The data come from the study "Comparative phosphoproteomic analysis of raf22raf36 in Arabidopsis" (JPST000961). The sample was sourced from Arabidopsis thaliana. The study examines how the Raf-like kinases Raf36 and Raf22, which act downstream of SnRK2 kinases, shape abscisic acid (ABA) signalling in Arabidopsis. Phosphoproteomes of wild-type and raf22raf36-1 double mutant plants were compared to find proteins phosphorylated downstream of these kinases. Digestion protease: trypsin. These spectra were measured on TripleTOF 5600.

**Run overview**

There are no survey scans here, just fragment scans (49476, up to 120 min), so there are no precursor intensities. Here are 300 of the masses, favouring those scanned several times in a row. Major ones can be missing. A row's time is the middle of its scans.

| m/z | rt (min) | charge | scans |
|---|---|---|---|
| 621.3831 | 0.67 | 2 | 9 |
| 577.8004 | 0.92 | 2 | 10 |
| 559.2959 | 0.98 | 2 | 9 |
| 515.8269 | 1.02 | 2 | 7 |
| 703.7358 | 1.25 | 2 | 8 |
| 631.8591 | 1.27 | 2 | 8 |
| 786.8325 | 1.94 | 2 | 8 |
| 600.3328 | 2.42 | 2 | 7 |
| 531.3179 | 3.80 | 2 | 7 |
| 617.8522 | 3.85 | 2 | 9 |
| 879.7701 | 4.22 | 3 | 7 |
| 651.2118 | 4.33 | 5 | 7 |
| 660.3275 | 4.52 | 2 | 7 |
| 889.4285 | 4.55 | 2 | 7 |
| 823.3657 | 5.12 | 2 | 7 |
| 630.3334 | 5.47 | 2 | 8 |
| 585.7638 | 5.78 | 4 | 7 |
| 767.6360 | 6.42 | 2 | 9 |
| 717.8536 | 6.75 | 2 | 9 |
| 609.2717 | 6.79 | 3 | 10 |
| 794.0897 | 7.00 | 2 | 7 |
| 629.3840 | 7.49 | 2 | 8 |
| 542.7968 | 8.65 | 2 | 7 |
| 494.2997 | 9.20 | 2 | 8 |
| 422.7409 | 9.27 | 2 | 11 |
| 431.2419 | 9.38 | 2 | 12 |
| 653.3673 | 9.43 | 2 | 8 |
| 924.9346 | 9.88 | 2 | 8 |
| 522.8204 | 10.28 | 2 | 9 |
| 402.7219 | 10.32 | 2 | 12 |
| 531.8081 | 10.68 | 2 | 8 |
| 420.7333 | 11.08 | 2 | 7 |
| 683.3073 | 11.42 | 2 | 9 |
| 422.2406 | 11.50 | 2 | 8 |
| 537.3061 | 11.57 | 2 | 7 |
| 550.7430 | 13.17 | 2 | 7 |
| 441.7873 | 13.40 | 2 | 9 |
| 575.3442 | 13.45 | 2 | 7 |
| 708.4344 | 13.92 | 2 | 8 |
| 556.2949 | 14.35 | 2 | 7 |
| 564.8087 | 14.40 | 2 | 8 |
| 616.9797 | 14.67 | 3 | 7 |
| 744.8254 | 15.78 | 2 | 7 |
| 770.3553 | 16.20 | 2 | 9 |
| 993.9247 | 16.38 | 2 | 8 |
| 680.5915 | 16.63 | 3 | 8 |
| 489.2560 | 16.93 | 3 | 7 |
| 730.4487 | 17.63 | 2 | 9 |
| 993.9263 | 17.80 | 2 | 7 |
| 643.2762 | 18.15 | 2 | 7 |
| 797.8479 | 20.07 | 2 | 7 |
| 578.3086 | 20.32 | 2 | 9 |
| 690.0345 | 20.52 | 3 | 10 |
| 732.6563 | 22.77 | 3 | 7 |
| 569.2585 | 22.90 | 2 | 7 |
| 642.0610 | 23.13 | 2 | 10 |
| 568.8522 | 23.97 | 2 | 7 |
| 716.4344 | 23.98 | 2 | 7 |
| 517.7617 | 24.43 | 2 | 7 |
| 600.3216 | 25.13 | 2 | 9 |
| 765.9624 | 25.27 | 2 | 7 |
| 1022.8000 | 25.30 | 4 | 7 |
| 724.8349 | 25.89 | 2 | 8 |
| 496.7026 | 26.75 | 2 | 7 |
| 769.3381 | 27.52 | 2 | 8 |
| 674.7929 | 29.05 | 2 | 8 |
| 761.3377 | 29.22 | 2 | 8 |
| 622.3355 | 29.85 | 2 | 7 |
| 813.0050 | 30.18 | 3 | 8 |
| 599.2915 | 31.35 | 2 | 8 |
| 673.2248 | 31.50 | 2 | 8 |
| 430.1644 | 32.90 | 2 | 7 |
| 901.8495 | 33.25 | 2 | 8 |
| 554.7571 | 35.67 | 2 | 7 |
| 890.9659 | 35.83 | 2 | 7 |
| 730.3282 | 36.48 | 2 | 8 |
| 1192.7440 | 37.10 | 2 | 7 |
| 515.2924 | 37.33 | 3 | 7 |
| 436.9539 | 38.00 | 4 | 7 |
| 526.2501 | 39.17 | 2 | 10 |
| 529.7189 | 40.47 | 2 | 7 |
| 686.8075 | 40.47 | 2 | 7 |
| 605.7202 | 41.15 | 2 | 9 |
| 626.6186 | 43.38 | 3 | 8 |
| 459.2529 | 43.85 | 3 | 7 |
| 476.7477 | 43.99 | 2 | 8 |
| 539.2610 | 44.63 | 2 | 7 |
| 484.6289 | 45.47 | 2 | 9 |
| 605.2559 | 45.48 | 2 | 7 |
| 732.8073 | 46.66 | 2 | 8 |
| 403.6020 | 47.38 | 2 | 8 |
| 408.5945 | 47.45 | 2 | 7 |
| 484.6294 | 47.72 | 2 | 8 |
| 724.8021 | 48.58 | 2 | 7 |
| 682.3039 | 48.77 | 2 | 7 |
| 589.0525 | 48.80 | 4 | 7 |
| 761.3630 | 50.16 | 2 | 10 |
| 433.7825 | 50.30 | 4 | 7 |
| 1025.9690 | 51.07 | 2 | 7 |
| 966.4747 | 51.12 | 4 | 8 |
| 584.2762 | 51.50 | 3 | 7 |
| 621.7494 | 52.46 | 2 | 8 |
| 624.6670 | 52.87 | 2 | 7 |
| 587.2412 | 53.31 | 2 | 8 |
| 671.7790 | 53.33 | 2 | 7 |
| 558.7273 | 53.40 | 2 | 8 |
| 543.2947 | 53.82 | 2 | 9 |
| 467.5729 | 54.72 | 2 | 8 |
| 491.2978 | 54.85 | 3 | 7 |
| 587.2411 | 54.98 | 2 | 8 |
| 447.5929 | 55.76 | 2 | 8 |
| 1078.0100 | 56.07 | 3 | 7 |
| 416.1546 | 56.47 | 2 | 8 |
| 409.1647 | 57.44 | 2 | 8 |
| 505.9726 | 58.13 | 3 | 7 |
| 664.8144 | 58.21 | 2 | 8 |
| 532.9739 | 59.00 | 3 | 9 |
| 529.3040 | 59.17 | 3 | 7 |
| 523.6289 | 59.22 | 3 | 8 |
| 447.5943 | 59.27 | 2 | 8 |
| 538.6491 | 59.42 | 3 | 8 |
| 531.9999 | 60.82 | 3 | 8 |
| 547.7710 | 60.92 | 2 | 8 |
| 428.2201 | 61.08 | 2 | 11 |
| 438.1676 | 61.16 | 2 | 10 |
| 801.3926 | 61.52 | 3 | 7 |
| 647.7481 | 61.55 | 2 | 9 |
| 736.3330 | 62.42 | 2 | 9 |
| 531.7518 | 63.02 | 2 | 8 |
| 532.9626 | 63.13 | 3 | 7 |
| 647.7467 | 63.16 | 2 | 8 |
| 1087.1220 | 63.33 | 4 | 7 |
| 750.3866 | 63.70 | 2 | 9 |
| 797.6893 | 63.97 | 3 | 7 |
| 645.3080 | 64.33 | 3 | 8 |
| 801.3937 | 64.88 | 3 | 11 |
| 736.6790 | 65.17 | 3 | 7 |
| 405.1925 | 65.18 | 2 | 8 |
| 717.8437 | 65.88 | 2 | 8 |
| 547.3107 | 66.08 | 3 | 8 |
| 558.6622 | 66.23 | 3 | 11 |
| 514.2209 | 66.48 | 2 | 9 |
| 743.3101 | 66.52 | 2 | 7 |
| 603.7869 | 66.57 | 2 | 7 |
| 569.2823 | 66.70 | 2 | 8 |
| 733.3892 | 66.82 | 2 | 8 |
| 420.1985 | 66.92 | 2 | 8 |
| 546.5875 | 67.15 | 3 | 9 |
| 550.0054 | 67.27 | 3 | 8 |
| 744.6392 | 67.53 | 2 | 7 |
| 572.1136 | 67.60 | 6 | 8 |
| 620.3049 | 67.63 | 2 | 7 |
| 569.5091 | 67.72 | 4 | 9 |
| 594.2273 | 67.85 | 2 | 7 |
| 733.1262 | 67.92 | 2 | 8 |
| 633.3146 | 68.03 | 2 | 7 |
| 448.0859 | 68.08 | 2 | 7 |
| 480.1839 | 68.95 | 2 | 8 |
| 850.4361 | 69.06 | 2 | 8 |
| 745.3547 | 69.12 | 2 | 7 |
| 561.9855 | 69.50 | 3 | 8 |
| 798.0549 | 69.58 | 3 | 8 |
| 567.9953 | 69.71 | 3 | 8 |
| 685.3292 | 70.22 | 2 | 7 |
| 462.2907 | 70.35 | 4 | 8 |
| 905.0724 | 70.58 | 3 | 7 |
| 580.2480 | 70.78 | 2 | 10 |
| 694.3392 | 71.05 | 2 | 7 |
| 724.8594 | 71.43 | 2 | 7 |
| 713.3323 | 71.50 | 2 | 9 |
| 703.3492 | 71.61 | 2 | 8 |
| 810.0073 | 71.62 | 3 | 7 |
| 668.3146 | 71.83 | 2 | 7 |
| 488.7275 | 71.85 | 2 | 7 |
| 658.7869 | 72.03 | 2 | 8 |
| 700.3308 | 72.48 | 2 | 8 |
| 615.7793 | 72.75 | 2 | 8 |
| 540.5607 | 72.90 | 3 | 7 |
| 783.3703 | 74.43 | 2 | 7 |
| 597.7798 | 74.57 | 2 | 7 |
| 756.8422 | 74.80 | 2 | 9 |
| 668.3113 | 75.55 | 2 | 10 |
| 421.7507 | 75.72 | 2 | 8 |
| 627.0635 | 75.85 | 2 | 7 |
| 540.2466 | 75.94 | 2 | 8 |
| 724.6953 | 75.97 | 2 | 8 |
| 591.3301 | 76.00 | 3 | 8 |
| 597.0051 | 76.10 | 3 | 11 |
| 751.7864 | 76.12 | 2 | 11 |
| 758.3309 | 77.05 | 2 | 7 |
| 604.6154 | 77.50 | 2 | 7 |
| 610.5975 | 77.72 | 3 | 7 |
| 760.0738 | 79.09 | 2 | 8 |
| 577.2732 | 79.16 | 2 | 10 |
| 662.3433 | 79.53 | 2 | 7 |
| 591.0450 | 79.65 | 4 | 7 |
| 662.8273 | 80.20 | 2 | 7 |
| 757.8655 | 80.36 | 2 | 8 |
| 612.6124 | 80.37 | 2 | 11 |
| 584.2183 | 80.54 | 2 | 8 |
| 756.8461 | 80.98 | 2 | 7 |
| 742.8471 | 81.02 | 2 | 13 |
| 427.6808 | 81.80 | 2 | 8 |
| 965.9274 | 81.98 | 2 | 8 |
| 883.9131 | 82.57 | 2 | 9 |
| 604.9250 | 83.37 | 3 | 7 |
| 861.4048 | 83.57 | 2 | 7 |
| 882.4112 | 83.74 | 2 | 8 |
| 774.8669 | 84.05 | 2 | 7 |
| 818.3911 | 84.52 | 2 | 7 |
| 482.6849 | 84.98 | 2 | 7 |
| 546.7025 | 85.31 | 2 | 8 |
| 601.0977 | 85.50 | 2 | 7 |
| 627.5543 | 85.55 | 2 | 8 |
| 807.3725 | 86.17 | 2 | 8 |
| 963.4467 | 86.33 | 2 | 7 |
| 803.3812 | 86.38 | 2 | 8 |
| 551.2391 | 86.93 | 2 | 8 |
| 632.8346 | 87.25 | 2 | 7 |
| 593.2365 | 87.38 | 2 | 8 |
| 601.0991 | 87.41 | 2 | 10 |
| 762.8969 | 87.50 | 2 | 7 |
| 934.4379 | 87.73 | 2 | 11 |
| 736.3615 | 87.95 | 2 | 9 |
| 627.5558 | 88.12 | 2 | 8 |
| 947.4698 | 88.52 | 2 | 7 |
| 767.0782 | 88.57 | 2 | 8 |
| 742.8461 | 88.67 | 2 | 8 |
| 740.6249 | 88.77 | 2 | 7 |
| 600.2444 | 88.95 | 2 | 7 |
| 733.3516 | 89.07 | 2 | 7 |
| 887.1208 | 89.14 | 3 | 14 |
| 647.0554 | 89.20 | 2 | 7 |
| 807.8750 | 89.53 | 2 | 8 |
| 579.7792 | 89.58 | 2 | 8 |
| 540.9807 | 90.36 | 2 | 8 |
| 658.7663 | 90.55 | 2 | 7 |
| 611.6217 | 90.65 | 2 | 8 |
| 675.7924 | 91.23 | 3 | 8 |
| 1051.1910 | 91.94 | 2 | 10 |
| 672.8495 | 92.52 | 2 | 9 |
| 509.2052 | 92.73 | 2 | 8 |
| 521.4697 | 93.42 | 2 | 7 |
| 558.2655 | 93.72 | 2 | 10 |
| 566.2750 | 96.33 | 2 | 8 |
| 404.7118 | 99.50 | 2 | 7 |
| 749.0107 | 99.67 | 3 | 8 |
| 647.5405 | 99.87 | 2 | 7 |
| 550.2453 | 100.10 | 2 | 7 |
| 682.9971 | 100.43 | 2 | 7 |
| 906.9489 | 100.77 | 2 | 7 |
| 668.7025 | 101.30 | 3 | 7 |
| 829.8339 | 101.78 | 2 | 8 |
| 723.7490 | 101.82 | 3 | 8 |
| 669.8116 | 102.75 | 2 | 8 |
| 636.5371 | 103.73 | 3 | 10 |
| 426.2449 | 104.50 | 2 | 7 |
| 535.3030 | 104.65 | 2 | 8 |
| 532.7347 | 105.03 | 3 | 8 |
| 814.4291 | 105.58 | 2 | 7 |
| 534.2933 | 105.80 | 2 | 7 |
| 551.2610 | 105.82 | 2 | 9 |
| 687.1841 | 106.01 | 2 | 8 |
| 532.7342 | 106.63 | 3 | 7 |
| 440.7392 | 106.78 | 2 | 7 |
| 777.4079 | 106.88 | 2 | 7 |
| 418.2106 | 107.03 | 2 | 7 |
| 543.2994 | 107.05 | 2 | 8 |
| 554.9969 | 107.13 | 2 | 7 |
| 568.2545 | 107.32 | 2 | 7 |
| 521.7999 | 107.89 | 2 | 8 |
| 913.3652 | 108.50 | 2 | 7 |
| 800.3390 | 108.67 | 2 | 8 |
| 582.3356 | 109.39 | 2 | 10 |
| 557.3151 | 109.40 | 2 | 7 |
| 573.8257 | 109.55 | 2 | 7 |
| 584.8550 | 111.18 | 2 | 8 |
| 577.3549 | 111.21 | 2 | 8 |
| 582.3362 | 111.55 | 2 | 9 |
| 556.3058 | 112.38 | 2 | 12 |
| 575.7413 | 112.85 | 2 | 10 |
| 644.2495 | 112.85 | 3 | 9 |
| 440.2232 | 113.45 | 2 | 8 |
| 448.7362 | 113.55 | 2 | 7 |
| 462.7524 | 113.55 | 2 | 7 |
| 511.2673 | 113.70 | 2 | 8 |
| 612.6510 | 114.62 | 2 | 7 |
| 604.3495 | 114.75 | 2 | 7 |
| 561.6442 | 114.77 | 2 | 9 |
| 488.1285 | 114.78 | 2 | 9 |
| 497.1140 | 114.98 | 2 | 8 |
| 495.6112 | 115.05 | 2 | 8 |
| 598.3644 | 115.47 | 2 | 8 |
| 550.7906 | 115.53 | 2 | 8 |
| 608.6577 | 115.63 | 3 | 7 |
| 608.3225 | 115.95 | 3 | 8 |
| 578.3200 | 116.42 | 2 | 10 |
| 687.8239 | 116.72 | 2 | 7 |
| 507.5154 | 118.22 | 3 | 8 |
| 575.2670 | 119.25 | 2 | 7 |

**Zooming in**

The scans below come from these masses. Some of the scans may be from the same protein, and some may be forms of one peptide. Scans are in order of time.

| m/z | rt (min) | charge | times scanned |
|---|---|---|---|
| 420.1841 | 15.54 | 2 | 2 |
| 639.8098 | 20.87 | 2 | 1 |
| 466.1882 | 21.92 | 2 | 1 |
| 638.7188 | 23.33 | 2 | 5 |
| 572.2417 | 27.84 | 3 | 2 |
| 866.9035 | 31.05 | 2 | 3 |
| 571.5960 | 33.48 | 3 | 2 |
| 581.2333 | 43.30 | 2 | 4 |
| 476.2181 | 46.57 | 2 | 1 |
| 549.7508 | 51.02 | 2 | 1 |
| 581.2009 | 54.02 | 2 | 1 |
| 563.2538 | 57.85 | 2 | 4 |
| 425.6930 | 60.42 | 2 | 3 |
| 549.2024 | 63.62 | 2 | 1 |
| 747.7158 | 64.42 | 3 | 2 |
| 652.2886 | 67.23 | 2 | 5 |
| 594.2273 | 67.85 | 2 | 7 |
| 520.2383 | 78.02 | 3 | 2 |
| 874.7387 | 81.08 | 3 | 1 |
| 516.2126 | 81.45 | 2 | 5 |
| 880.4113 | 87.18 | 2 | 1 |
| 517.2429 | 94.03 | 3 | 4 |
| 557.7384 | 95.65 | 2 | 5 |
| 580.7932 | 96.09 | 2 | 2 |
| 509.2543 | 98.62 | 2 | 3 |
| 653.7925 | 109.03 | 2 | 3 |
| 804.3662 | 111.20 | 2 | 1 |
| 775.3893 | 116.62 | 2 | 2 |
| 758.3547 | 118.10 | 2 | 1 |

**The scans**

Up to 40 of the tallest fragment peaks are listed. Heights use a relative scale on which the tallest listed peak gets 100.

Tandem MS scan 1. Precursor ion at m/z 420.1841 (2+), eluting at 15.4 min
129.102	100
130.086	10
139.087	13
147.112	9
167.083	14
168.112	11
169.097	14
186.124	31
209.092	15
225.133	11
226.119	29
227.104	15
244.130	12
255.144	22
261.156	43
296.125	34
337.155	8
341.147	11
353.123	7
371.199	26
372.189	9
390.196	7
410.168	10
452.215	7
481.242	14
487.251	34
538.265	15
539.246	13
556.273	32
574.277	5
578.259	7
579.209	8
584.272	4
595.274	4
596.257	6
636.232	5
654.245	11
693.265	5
Identified fragments:
y1-H2O 129.102
y1-NH3 130.086
y1 147.112
b2-H2O 168.112
b2-NH3 169.097
b2 186.124
int. PE-H2O 209.092
int. PE 227.104
y4 2+ 244.130
b3-H3PO4 255.144
y2 261.156
int. PEN 341.147
b3 353.123
prec-H3PO4 2+ 371.199
y3-H2O 372.189
y3 390.196
b5-H3PO4 481.242
y4 487.251
y5-H3PO4 556.273
b5 579.209
b6-H3PO4 595.274
y5-H2O 636.232
y5 654.245
b6 693.265
Best candidate: GKS[Phospho]PENK
Probability: 99%

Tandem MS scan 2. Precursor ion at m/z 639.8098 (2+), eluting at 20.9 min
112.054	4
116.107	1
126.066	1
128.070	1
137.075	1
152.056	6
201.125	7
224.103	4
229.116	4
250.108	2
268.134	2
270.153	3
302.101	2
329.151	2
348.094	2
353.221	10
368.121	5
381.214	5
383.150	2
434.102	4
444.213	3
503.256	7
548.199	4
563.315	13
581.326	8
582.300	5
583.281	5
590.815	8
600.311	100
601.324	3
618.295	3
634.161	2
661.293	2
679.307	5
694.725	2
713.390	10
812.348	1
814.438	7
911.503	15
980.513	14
Identified fragments:
b2 201.125
b3 368.121
y5 503.256
b6-H3PO4 581.326
y6-H2O 582.300
y6-NH3 583.281
prec-H3PO4 2+ 590.815
y6 600.311
b6-H2O 661.293
b6 679.307
y7 713.390
y8 814.438
y9 911.503
y10-H3PO4 980.513
Best candidate: SLS[Phospho]PTLPPSGSR
Probability: 99%

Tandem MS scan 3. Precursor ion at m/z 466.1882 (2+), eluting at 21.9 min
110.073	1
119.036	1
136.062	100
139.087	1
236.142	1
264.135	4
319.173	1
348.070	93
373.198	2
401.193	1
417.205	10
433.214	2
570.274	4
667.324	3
Identified fragments:
imm H 110.073
b3-H3PO4 264.135
y3 319.173
b4-H3PO4 401.193
prec-H3PO4 2+ 417.205
y4 433.214
y5 570.274
y6 667.324
Best candidate: S[Phospho]PPHNGSR
Probability: 90%

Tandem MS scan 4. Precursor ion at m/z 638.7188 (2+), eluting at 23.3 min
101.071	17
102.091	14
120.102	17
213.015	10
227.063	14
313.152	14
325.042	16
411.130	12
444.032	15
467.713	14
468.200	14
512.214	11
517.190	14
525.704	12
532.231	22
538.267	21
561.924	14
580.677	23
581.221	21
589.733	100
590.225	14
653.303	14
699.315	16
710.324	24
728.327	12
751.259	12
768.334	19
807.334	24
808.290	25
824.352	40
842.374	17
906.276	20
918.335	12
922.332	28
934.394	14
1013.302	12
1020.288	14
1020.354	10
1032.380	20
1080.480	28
Identified fragments:
a2 101.071
y3-H3PO4 313.152
y3 411.130
y9-H3PO4 2+ 525.704
prec-H3PO4 2+ 589.733
b7 699.315
b8-H3PO4 768.334
y7-H3PO4 808.290
y7 906.276
y8-H3PO4 922.332
b10-H3PO4 1032.380
Best candidate: GAQNGDRS[Phospho]PS[Phospho]Q
Probability: 99%

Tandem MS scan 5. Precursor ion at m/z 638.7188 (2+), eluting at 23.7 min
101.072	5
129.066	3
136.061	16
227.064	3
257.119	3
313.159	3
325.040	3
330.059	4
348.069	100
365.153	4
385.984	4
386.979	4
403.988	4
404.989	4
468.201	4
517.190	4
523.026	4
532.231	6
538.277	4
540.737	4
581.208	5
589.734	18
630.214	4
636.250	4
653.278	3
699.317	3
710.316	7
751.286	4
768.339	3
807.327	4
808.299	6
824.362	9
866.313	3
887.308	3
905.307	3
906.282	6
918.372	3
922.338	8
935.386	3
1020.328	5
Identified fragments:
a2 101.072
b2 129.066
b3 257.119
prec-H3PO4 2+ 589.734
prec-NH3 2+ 630.214
y5-H3PO4 636.250
b7 699.317
y6-H3PO4 751.286
b8-H3PO4 768.339
y7-H3PO4 808.299
b8 866.313
y7 906.282
y8-H3PO4 922.338
y8 1020.328
Best candidate: GAQNGDRS[Phospho]PS[Phospho]Q
Probability: 99%

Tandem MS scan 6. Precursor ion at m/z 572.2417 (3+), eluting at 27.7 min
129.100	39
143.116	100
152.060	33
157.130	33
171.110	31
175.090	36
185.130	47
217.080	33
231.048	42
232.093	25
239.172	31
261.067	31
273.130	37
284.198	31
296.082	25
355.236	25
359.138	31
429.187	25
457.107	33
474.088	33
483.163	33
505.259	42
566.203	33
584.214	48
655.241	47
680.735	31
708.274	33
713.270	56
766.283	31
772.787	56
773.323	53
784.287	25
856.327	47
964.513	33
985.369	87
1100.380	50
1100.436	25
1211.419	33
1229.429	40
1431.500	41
Identified fragments:
y1-H2O 129.100
a2 143.116
b2 171.110
b3 284.198
b4 355.236
y10 2+ 680.735
y4 713.270
y5-H2O 766.283
y12 2+ 772.787
y5 784.287
y7 985.369
y9-H2O 1211.419
y9 1229.429
y11 1431.500
Best candidate: GILAMDESNATC[Glutathione]GK
Probability: 85%
Next best: none of these [15%]

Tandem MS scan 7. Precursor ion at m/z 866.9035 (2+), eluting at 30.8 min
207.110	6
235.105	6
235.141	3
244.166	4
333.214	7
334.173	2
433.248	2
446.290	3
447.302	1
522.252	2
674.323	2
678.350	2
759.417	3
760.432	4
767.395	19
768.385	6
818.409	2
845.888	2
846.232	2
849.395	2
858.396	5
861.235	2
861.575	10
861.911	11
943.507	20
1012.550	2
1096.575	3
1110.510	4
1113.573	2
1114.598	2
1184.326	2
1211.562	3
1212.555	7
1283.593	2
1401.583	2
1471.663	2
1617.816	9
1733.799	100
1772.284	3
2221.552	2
Identified fragments:
a2 235.141
y3 333.214
y4 446.290
b5 522.252
y7 759.417
y15-H3PO4 2+ 768.385
prec-NH3 2+ 858.396
y9 943.507
y10-H3PO4 1012.550
y10 1110.510
y11-H3PO4 1113.573
y11 1211.562
Best candidate: VYSTATS[Phospho]PSPSEISVK
Probability: 45%
Next best: VYSTATS[Phospho]PSPSELSVK [45%]
The sequence fits with Ile and with Leu.

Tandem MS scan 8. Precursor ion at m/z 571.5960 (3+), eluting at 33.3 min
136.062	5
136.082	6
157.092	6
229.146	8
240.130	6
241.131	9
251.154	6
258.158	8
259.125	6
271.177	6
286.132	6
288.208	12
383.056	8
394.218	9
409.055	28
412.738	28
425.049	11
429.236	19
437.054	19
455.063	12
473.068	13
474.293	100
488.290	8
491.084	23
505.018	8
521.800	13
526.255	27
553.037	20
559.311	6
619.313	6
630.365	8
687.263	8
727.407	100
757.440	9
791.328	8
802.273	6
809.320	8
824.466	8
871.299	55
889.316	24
Identified fragments:
b2-NH3 241.131
b2 258.158
y2-NH3 271.177
y2 288.208
y8 2+ 412.738
y4 488.290
y5 559.311
y6 630.365
b5 687.263
y7 727.407
b7-H3PO4 791.328
b6 802.273
y8 824.466
b7-H2O 871.299
b7 889.316
Best candidate: TRS[Phospho]FDDSPPAAAELR
Probability: 95%

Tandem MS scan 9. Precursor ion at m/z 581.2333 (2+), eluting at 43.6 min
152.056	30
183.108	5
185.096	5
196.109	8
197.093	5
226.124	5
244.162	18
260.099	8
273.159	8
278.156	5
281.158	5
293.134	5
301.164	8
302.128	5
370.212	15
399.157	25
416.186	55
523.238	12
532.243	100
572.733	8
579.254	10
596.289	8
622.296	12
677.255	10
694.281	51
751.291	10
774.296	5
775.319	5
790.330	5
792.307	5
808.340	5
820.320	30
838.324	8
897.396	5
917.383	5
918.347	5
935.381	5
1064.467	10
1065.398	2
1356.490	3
Identified fragments:
y2 244.162
b3 301.164
y4-H3PO4 370.212
b4-NH3 399.157
b4 416.186
prec-H3PO4 2+ 532.243
b5 579.254
b6-NH3 677.255
b6 694.281
b7 751.291
b8-H3PO4 820.320
b9-H3PO4 917.383
Best candidate: RGSDYDGS[Phospho]PK
Probability: 99%

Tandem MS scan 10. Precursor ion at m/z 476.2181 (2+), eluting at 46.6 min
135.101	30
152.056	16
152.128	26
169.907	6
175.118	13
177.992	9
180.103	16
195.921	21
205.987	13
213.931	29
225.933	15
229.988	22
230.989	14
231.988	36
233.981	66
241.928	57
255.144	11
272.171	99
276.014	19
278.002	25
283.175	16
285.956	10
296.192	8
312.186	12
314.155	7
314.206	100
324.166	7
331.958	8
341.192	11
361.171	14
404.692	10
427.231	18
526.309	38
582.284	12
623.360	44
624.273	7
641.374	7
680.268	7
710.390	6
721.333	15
Identified fragments:
y1 175.118
y2-NH3 255.144
y2 272.171
int. PGK 283.175
y6-H3PO4 2+ 312.186
y3-H3PO4 341.192
y6 2+ 361.171
y7 2+ 404.692
prec-H3PO4 2+ 427.231
y5-H3PO4 526.309
b6-H3PO4 582.284
y6-H3PO4 623.360
b6 680.268
y7-H3PO4 710.390
y6 721.333
Best candidate: [Acetyl]-TSPGKS[Phospho]PR
Probability: 99%

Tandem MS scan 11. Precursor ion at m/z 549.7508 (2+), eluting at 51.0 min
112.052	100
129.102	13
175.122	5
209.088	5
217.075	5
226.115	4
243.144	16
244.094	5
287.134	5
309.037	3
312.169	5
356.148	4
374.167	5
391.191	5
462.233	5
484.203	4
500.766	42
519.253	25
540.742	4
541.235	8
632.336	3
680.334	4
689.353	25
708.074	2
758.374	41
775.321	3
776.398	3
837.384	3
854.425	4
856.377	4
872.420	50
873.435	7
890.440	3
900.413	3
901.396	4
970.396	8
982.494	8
Identified fragments:
y1 175.122
b2-NH3 226.115
b2 243.144
y2-NH3 287.134
b3-H3PO4 312.169
y3-NH3 374.167
y3 391.191
y4 462.233
prec-H3PO4 2+ 500.766
y5 519.253
prec-H2O 2+ 540.742
prec-NH3 2+ 541.235
y6 632.336
y7 689.353
y8-H3PO4 758.374
y9-H3PO4 872.420
y9 970.396
Best candidate: KNS[Phospho]GLGASER
Probability: 99%

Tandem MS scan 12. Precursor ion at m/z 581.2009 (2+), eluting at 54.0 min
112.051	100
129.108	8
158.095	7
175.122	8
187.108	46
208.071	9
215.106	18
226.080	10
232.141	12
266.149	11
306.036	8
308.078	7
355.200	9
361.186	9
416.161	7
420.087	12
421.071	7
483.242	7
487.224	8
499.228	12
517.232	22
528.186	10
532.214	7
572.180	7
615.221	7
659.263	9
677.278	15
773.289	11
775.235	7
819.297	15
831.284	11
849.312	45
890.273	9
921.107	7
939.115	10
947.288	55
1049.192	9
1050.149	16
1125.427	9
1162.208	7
Identified fragments:
y1-NH3 158.095
y1 175.122
a2 187.108
b2 215.106
y2 232.141
y3 361.186
y5-H3PO4 517.232
y4 528.186
prec-H3PO4 2+ 532.214
y5 615.221
y6-H3PO4 677.278
y6 775.235
y8-H3PO4 849.312
y7 890.273
y8 947.288
Best candidate: DVGDC[Carbamidomethyl]SS[Phospho]EGR
Probability: 85%
Next best: DVGDC[Carbamidomethyl]S[Phospho]SEGR [10%]
Same sequence; the site is what is uncertain.

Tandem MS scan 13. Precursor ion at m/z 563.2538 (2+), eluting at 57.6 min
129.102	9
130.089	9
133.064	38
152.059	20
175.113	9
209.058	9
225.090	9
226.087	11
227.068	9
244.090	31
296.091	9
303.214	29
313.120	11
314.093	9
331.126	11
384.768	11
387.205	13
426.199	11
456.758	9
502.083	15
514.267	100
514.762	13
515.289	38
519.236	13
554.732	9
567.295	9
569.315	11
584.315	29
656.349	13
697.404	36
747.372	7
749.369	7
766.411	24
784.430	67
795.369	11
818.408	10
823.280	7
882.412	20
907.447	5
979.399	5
Identified fragments:
y1-H2O 129.102
y1-NH3 130.089
b2-H2O 226.087
b2-NH3 227.068
b2 244.090
y2 303.214
b3-H2O 313.120
b3-NH3 314.093
b3 331.126
b4-H2O 426.199
y8-H3PO4 2+ 456.758
prec-H3PO4 2+ 514.267
y4 515.289
prec-NH3 2+ 554.732
y5-H3PO4 584.315
y6-H3PO4 697.404
y7-H3PO4 784.430
y6 795.369
b7 823.280
y7 882.412
b8 979.399
Best candidate: DQSLS[Phospho]PDRK
Probability: 90%

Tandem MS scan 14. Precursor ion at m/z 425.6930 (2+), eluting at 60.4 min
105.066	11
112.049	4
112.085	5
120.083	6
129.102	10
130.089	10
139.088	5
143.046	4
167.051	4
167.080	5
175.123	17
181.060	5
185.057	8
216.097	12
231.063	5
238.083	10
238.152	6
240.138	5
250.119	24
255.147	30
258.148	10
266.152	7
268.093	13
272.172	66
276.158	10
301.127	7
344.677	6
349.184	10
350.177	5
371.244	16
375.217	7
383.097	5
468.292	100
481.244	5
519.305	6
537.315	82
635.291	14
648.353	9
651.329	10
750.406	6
Identified fragments:
imm R-NH3 112.085
b2 216.097
y2-NH3 255.147
y2 272.172
y3 371.244
b3 383.097
y4 468.292
b5-H3PO4 481.244
y5-H3PO4 537.315
y5 635.291
Best candidate: SQS[Phospho]PVPR
Probability: 99%

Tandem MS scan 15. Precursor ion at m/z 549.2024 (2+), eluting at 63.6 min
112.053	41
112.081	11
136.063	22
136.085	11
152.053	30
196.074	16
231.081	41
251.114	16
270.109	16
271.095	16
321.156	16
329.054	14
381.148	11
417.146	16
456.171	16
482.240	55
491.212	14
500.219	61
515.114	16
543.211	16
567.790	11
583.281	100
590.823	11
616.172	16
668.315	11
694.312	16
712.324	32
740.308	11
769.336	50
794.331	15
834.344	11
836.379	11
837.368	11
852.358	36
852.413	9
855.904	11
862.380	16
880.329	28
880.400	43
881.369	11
Identified fragments:
b2-H3PO4 231.081
y2-NH3 321.156
b2 329.054
b4-H3PO4 417.146
y4 482.240
prec-H3PO4 2+ 500.219
b4 515.114
y5 583.281
b5 616.172
y6-H2O 694.312
y6 712.324
y7 769.336
Best candidate: M[Oxidation]T[Phospho]GETGSYR
Probability: 99%

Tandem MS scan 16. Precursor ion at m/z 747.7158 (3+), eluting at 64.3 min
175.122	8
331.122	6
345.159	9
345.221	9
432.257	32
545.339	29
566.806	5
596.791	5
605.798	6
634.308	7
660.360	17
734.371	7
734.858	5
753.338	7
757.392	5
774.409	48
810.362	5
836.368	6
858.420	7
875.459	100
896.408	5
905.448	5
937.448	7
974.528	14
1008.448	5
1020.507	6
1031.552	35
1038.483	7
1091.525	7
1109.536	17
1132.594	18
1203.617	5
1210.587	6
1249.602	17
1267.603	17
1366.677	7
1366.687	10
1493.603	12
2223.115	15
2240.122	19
Identified fragments:
y1 175.122
int. TND 331.122
b3 345.159
y3 345.221
y4 432.257
y5 545.339
y11 2+ 566.806
b11-H2O 2+ 596.791
b11 2+ 605.798
b12 2+ 634.308
y6 660.360
b14 2+ 734.371
y7-NH3 757.392
y7 774.409
y8-NH3 858.420
y8 875.459
b17 2+ 905.448
b8 937.448
y9 974.528
b9-H2O 1020.507
y10 1031.552
b10-H2O 1091.525
b10 1109.536
y11 1132.594
y12 1203.617
b11 1210.587
b12-H2O 1249.602
b12 1267.603
b13 1366.677
Best candidate: AIC[Carbamidomethyl]IVHNETATGVTNDISAVR
Probability: 99%

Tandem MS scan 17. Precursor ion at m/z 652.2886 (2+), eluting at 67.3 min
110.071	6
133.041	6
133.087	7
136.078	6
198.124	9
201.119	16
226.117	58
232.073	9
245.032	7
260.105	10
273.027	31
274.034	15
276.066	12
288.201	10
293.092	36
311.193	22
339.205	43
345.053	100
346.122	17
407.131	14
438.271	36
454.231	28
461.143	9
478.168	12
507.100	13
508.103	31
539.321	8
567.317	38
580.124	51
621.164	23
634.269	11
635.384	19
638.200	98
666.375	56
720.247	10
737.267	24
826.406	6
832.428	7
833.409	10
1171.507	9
Identified fragments:
imm C(cam) 133.041
int. PQ-CO 198.124
a2 201.119
int. PQ 226.117
int. C[Carbamidomethyl]A 232.073
int. VC[Carbamidomethyl] 260.105
y2-NH3 276.066
y2 293.092
y3 407.131
int. PQIV 438.271
b4 454.231
y4-NH3 461.143
y4 478.168
b5 567.317
y5-NH3 621.164
y5 638.200
b6 666.375
y6-NH3 720.247
y6 737.267
b7 826.406
b10 1171.507
Best candidate: DLPQIVC[Carbamidomethyl]ANC[Carbamidomethyl]N
Probability: 99%

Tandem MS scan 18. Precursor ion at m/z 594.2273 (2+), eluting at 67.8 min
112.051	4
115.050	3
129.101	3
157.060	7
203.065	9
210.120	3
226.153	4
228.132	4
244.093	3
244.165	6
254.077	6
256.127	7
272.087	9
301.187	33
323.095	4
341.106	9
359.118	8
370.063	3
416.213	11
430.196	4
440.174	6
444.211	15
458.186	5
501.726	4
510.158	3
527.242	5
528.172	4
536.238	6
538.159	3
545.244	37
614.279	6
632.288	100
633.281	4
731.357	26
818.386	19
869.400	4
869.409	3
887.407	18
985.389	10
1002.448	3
Identified fragments:
y1-H2O 129.101
b2 203.065
y2-H2O 226.153
y2 244.165
b3-H3PO4 272.087
y3 301.187
b4-H3PO4 359.118
b3 370.063
y4 416.213
y9-H3PO4 2+ 444.211
b5-H3PO4 458.186
y10-H3PO4 2+ 501.726
y5-H2O 527.242
b5-H2O 538.159
y6-H2O 614.279
y6 632.288
y7 731.357
y8 818.386
y9-H3PO4 887.407
y9 985.389
Best candidate: SDS[Phospho]SVSEDGPK
Probability: 99%

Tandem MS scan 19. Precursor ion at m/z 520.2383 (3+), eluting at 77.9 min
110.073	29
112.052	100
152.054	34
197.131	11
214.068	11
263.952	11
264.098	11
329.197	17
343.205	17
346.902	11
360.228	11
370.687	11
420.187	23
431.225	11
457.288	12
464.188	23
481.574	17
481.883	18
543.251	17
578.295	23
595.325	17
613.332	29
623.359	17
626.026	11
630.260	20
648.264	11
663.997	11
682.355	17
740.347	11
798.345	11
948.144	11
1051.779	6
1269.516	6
Identified fragments:
imm H 110.073
y3-NH3 343.205
y3 360.228
y4 457.288
b5 464.188
y6-H3PO4 613.332
b7-H2O 630.260
b7 648.264
y7 798.345
Best candidate: HDGPGPSLSSS[Phospho]PGRK
Probability: 65%
Next best: HDGPGPSLSS[Phospho]SPGRK [20%]; none of these [15%]
Same sequence; the site is what is uncertain.

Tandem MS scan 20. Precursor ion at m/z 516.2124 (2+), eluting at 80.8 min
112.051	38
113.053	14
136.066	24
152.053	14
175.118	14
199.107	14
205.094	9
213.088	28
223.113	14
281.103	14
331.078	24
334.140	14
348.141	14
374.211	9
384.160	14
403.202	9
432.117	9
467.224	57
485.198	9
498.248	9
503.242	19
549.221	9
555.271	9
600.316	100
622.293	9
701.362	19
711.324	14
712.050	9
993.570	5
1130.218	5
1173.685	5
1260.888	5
Identified fragments:
y1 175.118
b3-H3PO4 334.140
y3 374.211
b3 432.117
prec-H3PO4 2+ 467.224
y5 600.316
y6 701.362
Best candidate: S[Phospho]YTPEQAR
Probability: 95%

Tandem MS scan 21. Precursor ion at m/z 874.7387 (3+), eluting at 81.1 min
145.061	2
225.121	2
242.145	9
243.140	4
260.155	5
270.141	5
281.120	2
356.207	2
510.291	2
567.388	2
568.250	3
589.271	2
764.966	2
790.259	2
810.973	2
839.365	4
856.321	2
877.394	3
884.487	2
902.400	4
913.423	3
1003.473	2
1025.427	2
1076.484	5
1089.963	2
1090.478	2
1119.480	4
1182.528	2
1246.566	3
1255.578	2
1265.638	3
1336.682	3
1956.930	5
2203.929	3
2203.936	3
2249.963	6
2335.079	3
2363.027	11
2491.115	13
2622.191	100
Identified fragments:
b3-H2O 270.141
int. PDLAL 510.291
b22-H3PO4 2+ 1076.484
b21 2+ 1089.963
y21 2+ 1119.480
y24-NH3 2+ 1246.566
y12 1265.638
y13 1336.682
y19 1956.930
b22 2249.963
y22 2335.079
b23 2363.027
b24 2491.115
prec 2622.191
Best candidate: LSSPNS[Phospho]PGSNHQAGSSQHPDLALQL
Probability: 40%
Next best: LSS[Phospho]PNSPGSNHQAGSSQHPDLALQL [35%]; LS[Phospho]SPNSPGSNHQAGSSQHPDLALQL [10%]; none of these [15%]
Same sequence; the site is what is uncertain.

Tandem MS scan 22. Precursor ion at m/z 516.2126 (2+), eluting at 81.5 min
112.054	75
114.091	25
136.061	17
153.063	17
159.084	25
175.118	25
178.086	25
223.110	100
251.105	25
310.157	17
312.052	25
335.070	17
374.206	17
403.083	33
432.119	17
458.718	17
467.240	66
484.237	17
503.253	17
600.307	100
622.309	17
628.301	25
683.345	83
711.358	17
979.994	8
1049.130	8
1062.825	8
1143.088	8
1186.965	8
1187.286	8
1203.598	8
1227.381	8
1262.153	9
The same precursor as scan 20. A modification may sit on another residue here, which would move the fragments between the two sites. Shared peaks include that scan's b3, y1 and y5.
Identified fragments:
y1 175.118
a2 223.110
b2 251.105
b3 432.119
y4 503.253
y5 600.307
y6-H3PO4 683.345
Best candidate: SYT[Phospho]PEQAR
Probability: 98%

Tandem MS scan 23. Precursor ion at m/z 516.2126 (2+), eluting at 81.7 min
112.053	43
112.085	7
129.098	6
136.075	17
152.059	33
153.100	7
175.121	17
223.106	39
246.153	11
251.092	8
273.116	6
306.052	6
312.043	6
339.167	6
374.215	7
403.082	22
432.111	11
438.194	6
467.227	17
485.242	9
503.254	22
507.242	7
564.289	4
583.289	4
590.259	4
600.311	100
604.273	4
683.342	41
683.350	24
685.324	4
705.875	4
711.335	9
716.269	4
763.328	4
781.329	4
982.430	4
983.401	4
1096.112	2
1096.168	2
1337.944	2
Same precursor as scan 22 and at about the same time. Recurring here: that scan's b3, y1, y4 and y5.
Identified fragments:
imm Y 136.075
y1 175.121
a2 223.106
y2 246.153
y3 374.215
b3 432.111
prec-H3PO4 2+ 467.227
y4-H2O 485.242
y4 503.254
y5-NH3 583.289
y5 600.311
y6-H3PO4 683.350
y6-H2O 763.328
y6 781.329
Best candidate: SYT[Phospho]PEQAR
Probability: 98%

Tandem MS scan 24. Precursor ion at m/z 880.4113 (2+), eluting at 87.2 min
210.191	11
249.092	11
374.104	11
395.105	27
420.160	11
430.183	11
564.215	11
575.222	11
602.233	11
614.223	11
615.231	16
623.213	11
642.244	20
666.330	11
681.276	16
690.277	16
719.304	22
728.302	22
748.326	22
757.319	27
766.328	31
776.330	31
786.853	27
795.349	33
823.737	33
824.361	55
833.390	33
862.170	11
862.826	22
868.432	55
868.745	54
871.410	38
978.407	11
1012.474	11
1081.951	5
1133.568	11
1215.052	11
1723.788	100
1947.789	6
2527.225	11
Identified fragments: -
Best candidate: none found

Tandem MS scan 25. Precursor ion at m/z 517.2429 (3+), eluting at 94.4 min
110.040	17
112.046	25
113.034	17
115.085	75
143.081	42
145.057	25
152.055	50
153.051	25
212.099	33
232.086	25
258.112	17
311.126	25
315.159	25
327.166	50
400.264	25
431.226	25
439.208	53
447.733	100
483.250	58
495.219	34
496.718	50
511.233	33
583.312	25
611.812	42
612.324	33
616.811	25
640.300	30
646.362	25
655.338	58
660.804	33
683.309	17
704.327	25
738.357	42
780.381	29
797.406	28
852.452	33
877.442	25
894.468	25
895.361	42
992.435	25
Identified fragments:
a2 115.085
b2 143.081
b3-H2O 212.099
y8-H3PO4 2+ 447.733
y9-H3PO4 2+ 483.250
int. PPNAD 495.219
y8 2+ 496.718
prec-H2O 3+ 511.233
y11-H3PO4 2+ 583.312
y12-H3PO4 2+ 611.812
b8 655.338
y12 2+ 660.804
y13 2+ 704.327
y7-H3PO4 797.406
y8 992.435
Best candidate: AASGSLAPPNADRS[Phospho]R
Probability: 90%

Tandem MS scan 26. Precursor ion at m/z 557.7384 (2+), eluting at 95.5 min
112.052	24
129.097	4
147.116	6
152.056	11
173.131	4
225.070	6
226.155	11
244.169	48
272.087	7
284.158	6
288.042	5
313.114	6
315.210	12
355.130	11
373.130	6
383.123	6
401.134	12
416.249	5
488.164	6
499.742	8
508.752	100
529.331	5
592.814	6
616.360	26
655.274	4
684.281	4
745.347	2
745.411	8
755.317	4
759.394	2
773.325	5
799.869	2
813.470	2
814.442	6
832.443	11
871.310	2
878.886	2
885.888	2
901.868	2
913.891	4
Identified fragments:
y2-H2O 226.155
y2 244.169
b3-H3PO4 272.087
b4-H3PO4 401.134
y4 416.249
b5-H3PO4 488.164
prec-H3PO4 2+ 508.752
y5 529.331
y6 616.360
y7 745.411
b8-H3PO4 773.325
y8-H2O 814.442
y8 832.443
b8 871.310
Best candidate: S[Phospho]DSESITAPK
Probability: 90%
Next best: SDS[Phospho]ESITAPK [5%]
Same sequence; the site is what is uncertain.

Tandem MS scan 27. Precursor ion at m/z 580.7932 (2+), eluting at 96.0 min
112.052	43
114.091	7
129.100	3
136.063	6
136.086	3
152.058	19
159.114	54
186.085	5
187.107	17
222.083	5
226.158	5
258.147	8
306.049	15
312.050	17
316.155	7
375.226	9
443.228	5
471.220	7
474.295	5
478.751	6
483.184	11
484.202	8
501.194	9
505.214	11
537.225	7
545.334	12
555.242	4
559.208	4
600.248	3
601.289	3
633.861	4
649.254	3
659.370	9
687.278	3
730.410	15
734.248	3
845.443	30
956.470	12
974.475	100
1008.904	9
Identified fragments:
a2 159.114
b2 187.107
y2-H2O 258.147
b3 316.155
y3 375.226
y4 474.295
b5-H2O 484.202
y5 545.334
y6 659.370
y7 730.410
y8 845.443
y9-H2O 956.470
y9 974.475
Best candidate: SVEDANAVVEK
Probability: 99%

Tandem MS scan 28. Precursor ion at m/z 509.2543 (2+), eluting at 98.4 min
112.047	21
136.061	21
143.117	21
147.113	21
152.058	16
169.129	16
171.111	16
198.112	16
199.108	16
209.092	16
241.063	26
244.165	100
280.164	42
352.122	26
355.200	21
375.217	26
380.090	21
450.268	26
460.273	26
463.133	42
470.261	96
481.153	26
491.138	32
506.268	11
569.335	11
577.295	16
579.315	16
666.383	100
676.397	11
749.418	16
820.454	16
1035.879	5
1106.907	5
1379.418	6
Identified fragments:
a2 143.117
y1 147.113
b2 171.111
y2 244.165
b3 352.122
y3-H2O 355.200
y7-H3PO4 2+ 375.217
b5-H3PO4 450.268
prec-H3PO4 2+ 460.273
y4 470.261
y5 569.335
y6 666.383
y7-H3PO4 749.418
y8-H3PO4 820.454
Best candidate: VAT[Phospho]PVPEPK
Probability: 99%

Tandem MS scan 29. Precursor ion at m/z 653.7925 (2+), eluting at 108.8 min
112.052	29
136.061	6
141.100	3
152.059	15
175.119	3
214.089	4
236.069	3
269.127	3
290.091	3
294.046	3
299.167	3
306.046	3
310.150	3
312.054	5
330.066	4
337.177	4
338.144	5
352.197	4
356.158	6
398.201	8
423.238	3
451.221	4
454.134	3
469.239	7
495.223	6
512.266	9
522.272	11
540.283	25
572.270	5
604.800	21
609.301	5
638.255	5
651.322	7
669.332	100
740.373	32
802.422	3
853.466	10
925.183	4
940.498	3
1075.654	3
Identified fragments:
y1 175.119
b4-H3PO4 269.127
b5-H3PO4 356.158
b5 454.134
b6-H3PO4 469.239
int. PPNAD 495.223
b7-H3PO4 540.283
y5 572.270
prec-H3PO4 2+ 604.800
b7 638.255
y6-H2O 651.322
y6 669.332
y7 740.373
y8 853.466
y9 940.498
Best candidate: AAS[Phospho]GSLAPPNADR
Probability: 85%
Next best: AASGS[Phospho]LAPPNADR [15%]
Same sequence; the site is what is uncertain.

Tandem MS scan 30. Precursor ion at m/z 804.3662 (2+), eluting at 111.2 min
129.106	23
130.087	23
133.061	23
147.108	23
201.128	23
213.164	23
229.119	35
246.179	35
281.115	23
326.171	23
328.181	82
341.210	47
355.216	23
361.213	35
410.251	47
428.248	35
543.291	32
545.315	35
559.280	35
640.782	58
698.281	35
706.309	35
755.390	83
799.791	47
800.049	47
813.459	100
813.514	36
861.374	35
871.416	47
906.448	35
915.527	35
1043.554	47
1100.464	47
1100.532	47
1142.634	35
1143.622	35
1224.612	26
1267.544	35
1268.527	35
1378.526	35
Identified fragments:
y1-NH3 130.087
b2 213.164
y2 246.179
b3 341.210
y3 361.213
b4 428.248
y11 2+ 698.281
y7-H3PO4 871.416
b9 1100.464
y11-NH3 1378.526
Best candidate: LVQSPNS[Phospho]FFM[Oxidation]DVK
Probability: 85%
Next best: LVQS[Phospho]PNSFFM[Oxidation]DVK [15%]
Same sequence; the site is what is uncertain.

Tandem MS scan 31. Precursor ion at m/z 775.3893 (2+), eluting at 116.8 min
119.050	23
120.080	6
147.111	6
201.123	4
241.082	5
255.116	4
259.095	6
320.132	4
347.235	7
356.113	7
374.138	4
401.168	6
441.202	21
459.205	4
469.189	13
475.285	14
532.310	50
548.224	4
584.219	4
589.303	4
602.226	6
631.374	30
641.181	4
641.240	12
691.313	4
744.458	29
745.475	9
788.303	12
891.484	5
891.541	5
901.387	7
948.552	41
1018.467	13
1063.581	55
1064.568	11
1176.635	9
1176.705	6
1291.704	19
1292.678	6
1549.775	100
Identified fragments:
imm F 120.080
y1 147.111
int. SL 201.123
b2-H2O 241.082
b2 259.095
y3 347.235
b3-H2O 356.113
int. DIDG 401.168
b4-H2O 469.189
y5 475.285
y6 532.310
b5-H2O 584.219
b5 602.226
y7 631.374
b6-H2O 641.240
y8 744.458
b7-H2O 788.303
y9 891.541
b8-H2O 901.387
y10 948.552
b9 1018.467
y11 1063.581
y13 1291.704
prec 1549.775
Best candidate: EEDIDGFLVGGASLK
Probability: 99%

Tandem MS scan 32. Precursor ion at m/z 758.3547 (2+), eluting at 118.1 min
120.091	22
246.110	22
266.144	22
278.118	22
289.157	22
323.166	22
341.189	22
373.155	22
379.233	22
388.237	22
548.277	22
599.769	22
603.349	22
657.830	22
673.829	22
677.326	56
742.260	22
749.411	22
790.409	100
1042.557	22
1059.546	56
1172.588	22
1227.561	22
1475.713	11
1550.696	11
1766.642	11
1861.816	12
Identified fragments:
b3 246.110
b4-H2O 341.189
y3 388.237
y6 677.326
y7 790.409
y10-H3PO4 1059.546
b12 1227.561
Best candidate: ASSISS[Phospho]LLDSSVNR
Probability: 45%
Next best: ASSIS[Phospho]SLLDSSVNR [40%]
Same sequence; the site is what is uncertain.

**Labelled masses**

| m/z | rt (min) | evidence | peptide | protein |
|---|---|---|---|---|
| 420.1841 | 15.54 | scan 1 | GKS[Phospho]PENK | SAP domain-containing protein (A0A178V0X9) |
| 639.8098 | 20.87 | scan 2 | SLS[Phospho]PTLPPSGSR | IREH1 |
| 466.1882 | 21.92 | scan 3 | S[Phospho]PPHNGSR | SCL30A |
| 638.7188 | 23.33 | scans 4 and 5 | GAQNGDRS[Phospho]PS[Phospho]Q | SCL30A |
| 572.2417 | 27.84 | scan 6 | GILAMDESNATC[Glutathione]GK | FBA2 |
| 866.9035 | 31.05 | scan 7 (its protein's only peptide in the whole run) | VYSTATS[Phospho]PSPSEISVK (I or L uncertain) | MJC20.7 (rests on one peptide) |
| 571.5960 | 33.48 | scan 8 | TRS[Phospho]FDDSPPAAAELR | FAM63A-like protein (DUF544) (Q8LE63) |
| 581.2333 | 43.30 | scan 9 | RGSDYDGS[Phospho]PK | RS2Z32 |
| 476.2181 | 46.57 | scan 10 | [Acetyl]-TSPGKS[Phospho]PR | hypothetical protein (A0A7G2DQ29) |
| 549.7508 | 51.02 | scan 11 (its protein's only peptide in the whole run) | KNS[Phospho]GLGASER | ZFYVE26-like TPR repeats domain-containing protein (A0A5S9X165) (rests on one peptide) |
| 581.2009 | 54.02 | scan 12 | DVGDC[Carbamidomethyl]SS[Phospho]EGR (site uncertain) | FAM63A-like protein (DUF544) (Q8LE63) |
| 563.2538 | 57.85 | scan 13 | DQSLS[Phospho]PDRK | RS2Z32 |
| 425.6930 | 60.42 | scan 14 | SQS[Phospho]PVPR | SCL30A |
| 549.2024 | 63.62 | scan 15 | M[Oxidation]T[Phospho]GETGSYR | VIK |
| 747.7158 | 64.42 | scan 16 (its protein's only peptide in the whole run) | AIC[Carbamidomethyl]IVHNETATGVTNDISAVR | AGT1 (rests on one peptide) |
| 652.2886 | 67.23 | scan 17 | DLPQIVC[Carbamidomethyl]ANC[Carbamidomethyl]N | Transmembrane protein (A0A654FXJ4) |
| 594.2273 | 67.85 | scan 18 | SDS[Phospho]SVSEDGPK | SAP domain-containing protein (A0A178V0X9) |
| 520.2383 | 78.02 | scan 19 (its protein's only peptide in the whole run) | HDGPGPSLSSS[Phospho]PGRK (site uncertain) | ATG18H (rests on one peptide) |
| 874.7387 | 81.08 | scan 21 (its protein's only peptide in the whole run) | LSSPNS[Phospho]PGSNHQAGSSQHPDLALQL (site uncertain) | At1g76380 (A4FVS4) (rests on one peptide) |
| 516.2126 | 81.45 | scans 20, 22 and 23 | SYT[Phospho]PEQAR | SCL30A |
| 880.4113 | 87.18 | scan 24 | unknown | - |
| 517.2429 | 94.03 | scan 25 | AASGSLAPPNADRS[Phospho]R | PUX8 |
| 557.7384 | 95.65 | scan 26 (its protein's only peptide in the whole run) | S[Phospho]DSESITAPK (site uncertain) | MUR1 (rests on one peptide) |
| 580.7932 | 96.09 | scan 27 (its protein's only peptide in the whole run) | SVEDANAVVEK | PSRP2 (rests on one peptide) |
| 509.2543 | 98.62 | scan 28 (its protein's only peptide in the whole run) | VAT[Phospho]PVPEPK | Predicted proline-rich protein (Q9M0H8) (rests on one peptide) |
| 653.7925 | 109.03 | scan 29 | AAS[Phospho]GSLAPPNADR (site uncertain) | PUX8 |
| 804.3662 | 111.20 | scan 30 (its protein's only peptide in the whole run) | LVQSPNS[Phospho]FFM[Oxidation]DVK (site uncertain) | RPS27A (or a close relative) (rests on one peptide) |
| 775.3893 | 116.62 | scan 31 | EEDIDGFLVGGASLK | TIM |
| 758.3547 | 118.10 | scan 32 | ASSISS[Phospho]LLDSSVNR (site uncertain) | AT4g05150/C17L7_70 (Q940N7) |

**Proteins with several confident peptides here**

- Scans 1 and 18: 2 peptides of SAP domain-containing protein (AXX17_At4g45060, A0A178V0X9). These scans cover residues 363-369 and 434-444 of its 635 residues.
- Scans 3, 4, 5, 14, 20, 22 and 23: 4 peptides of Serine/arginine-rich SC35-like splicing factor SCL30A (SCL30A, Q9LHP2). These scans cover residues 193-200, 227-241 and 252-262 of its 262 residues.
- Scans 8 and 12: 2 peptides of FAM63A-like protein (DUF544) (At4g11860, Q8LE63). These scans cover residues 232-246 and 465-474 of its 682 residues.
- Scans 9 and 13: 2 peptides of Serine/arginine-rich splicing factor RS2Z32 (RS2Z32, Q9FYB7). These scans cover residues 212-220 and 228-237 of its 284 residues.
- Scans 25 and 29: 2 peptides of Plant UBX domain-containing protein 8 (PUX8, F4JPR7). These scans cover residues 311-325 of its 564 residues.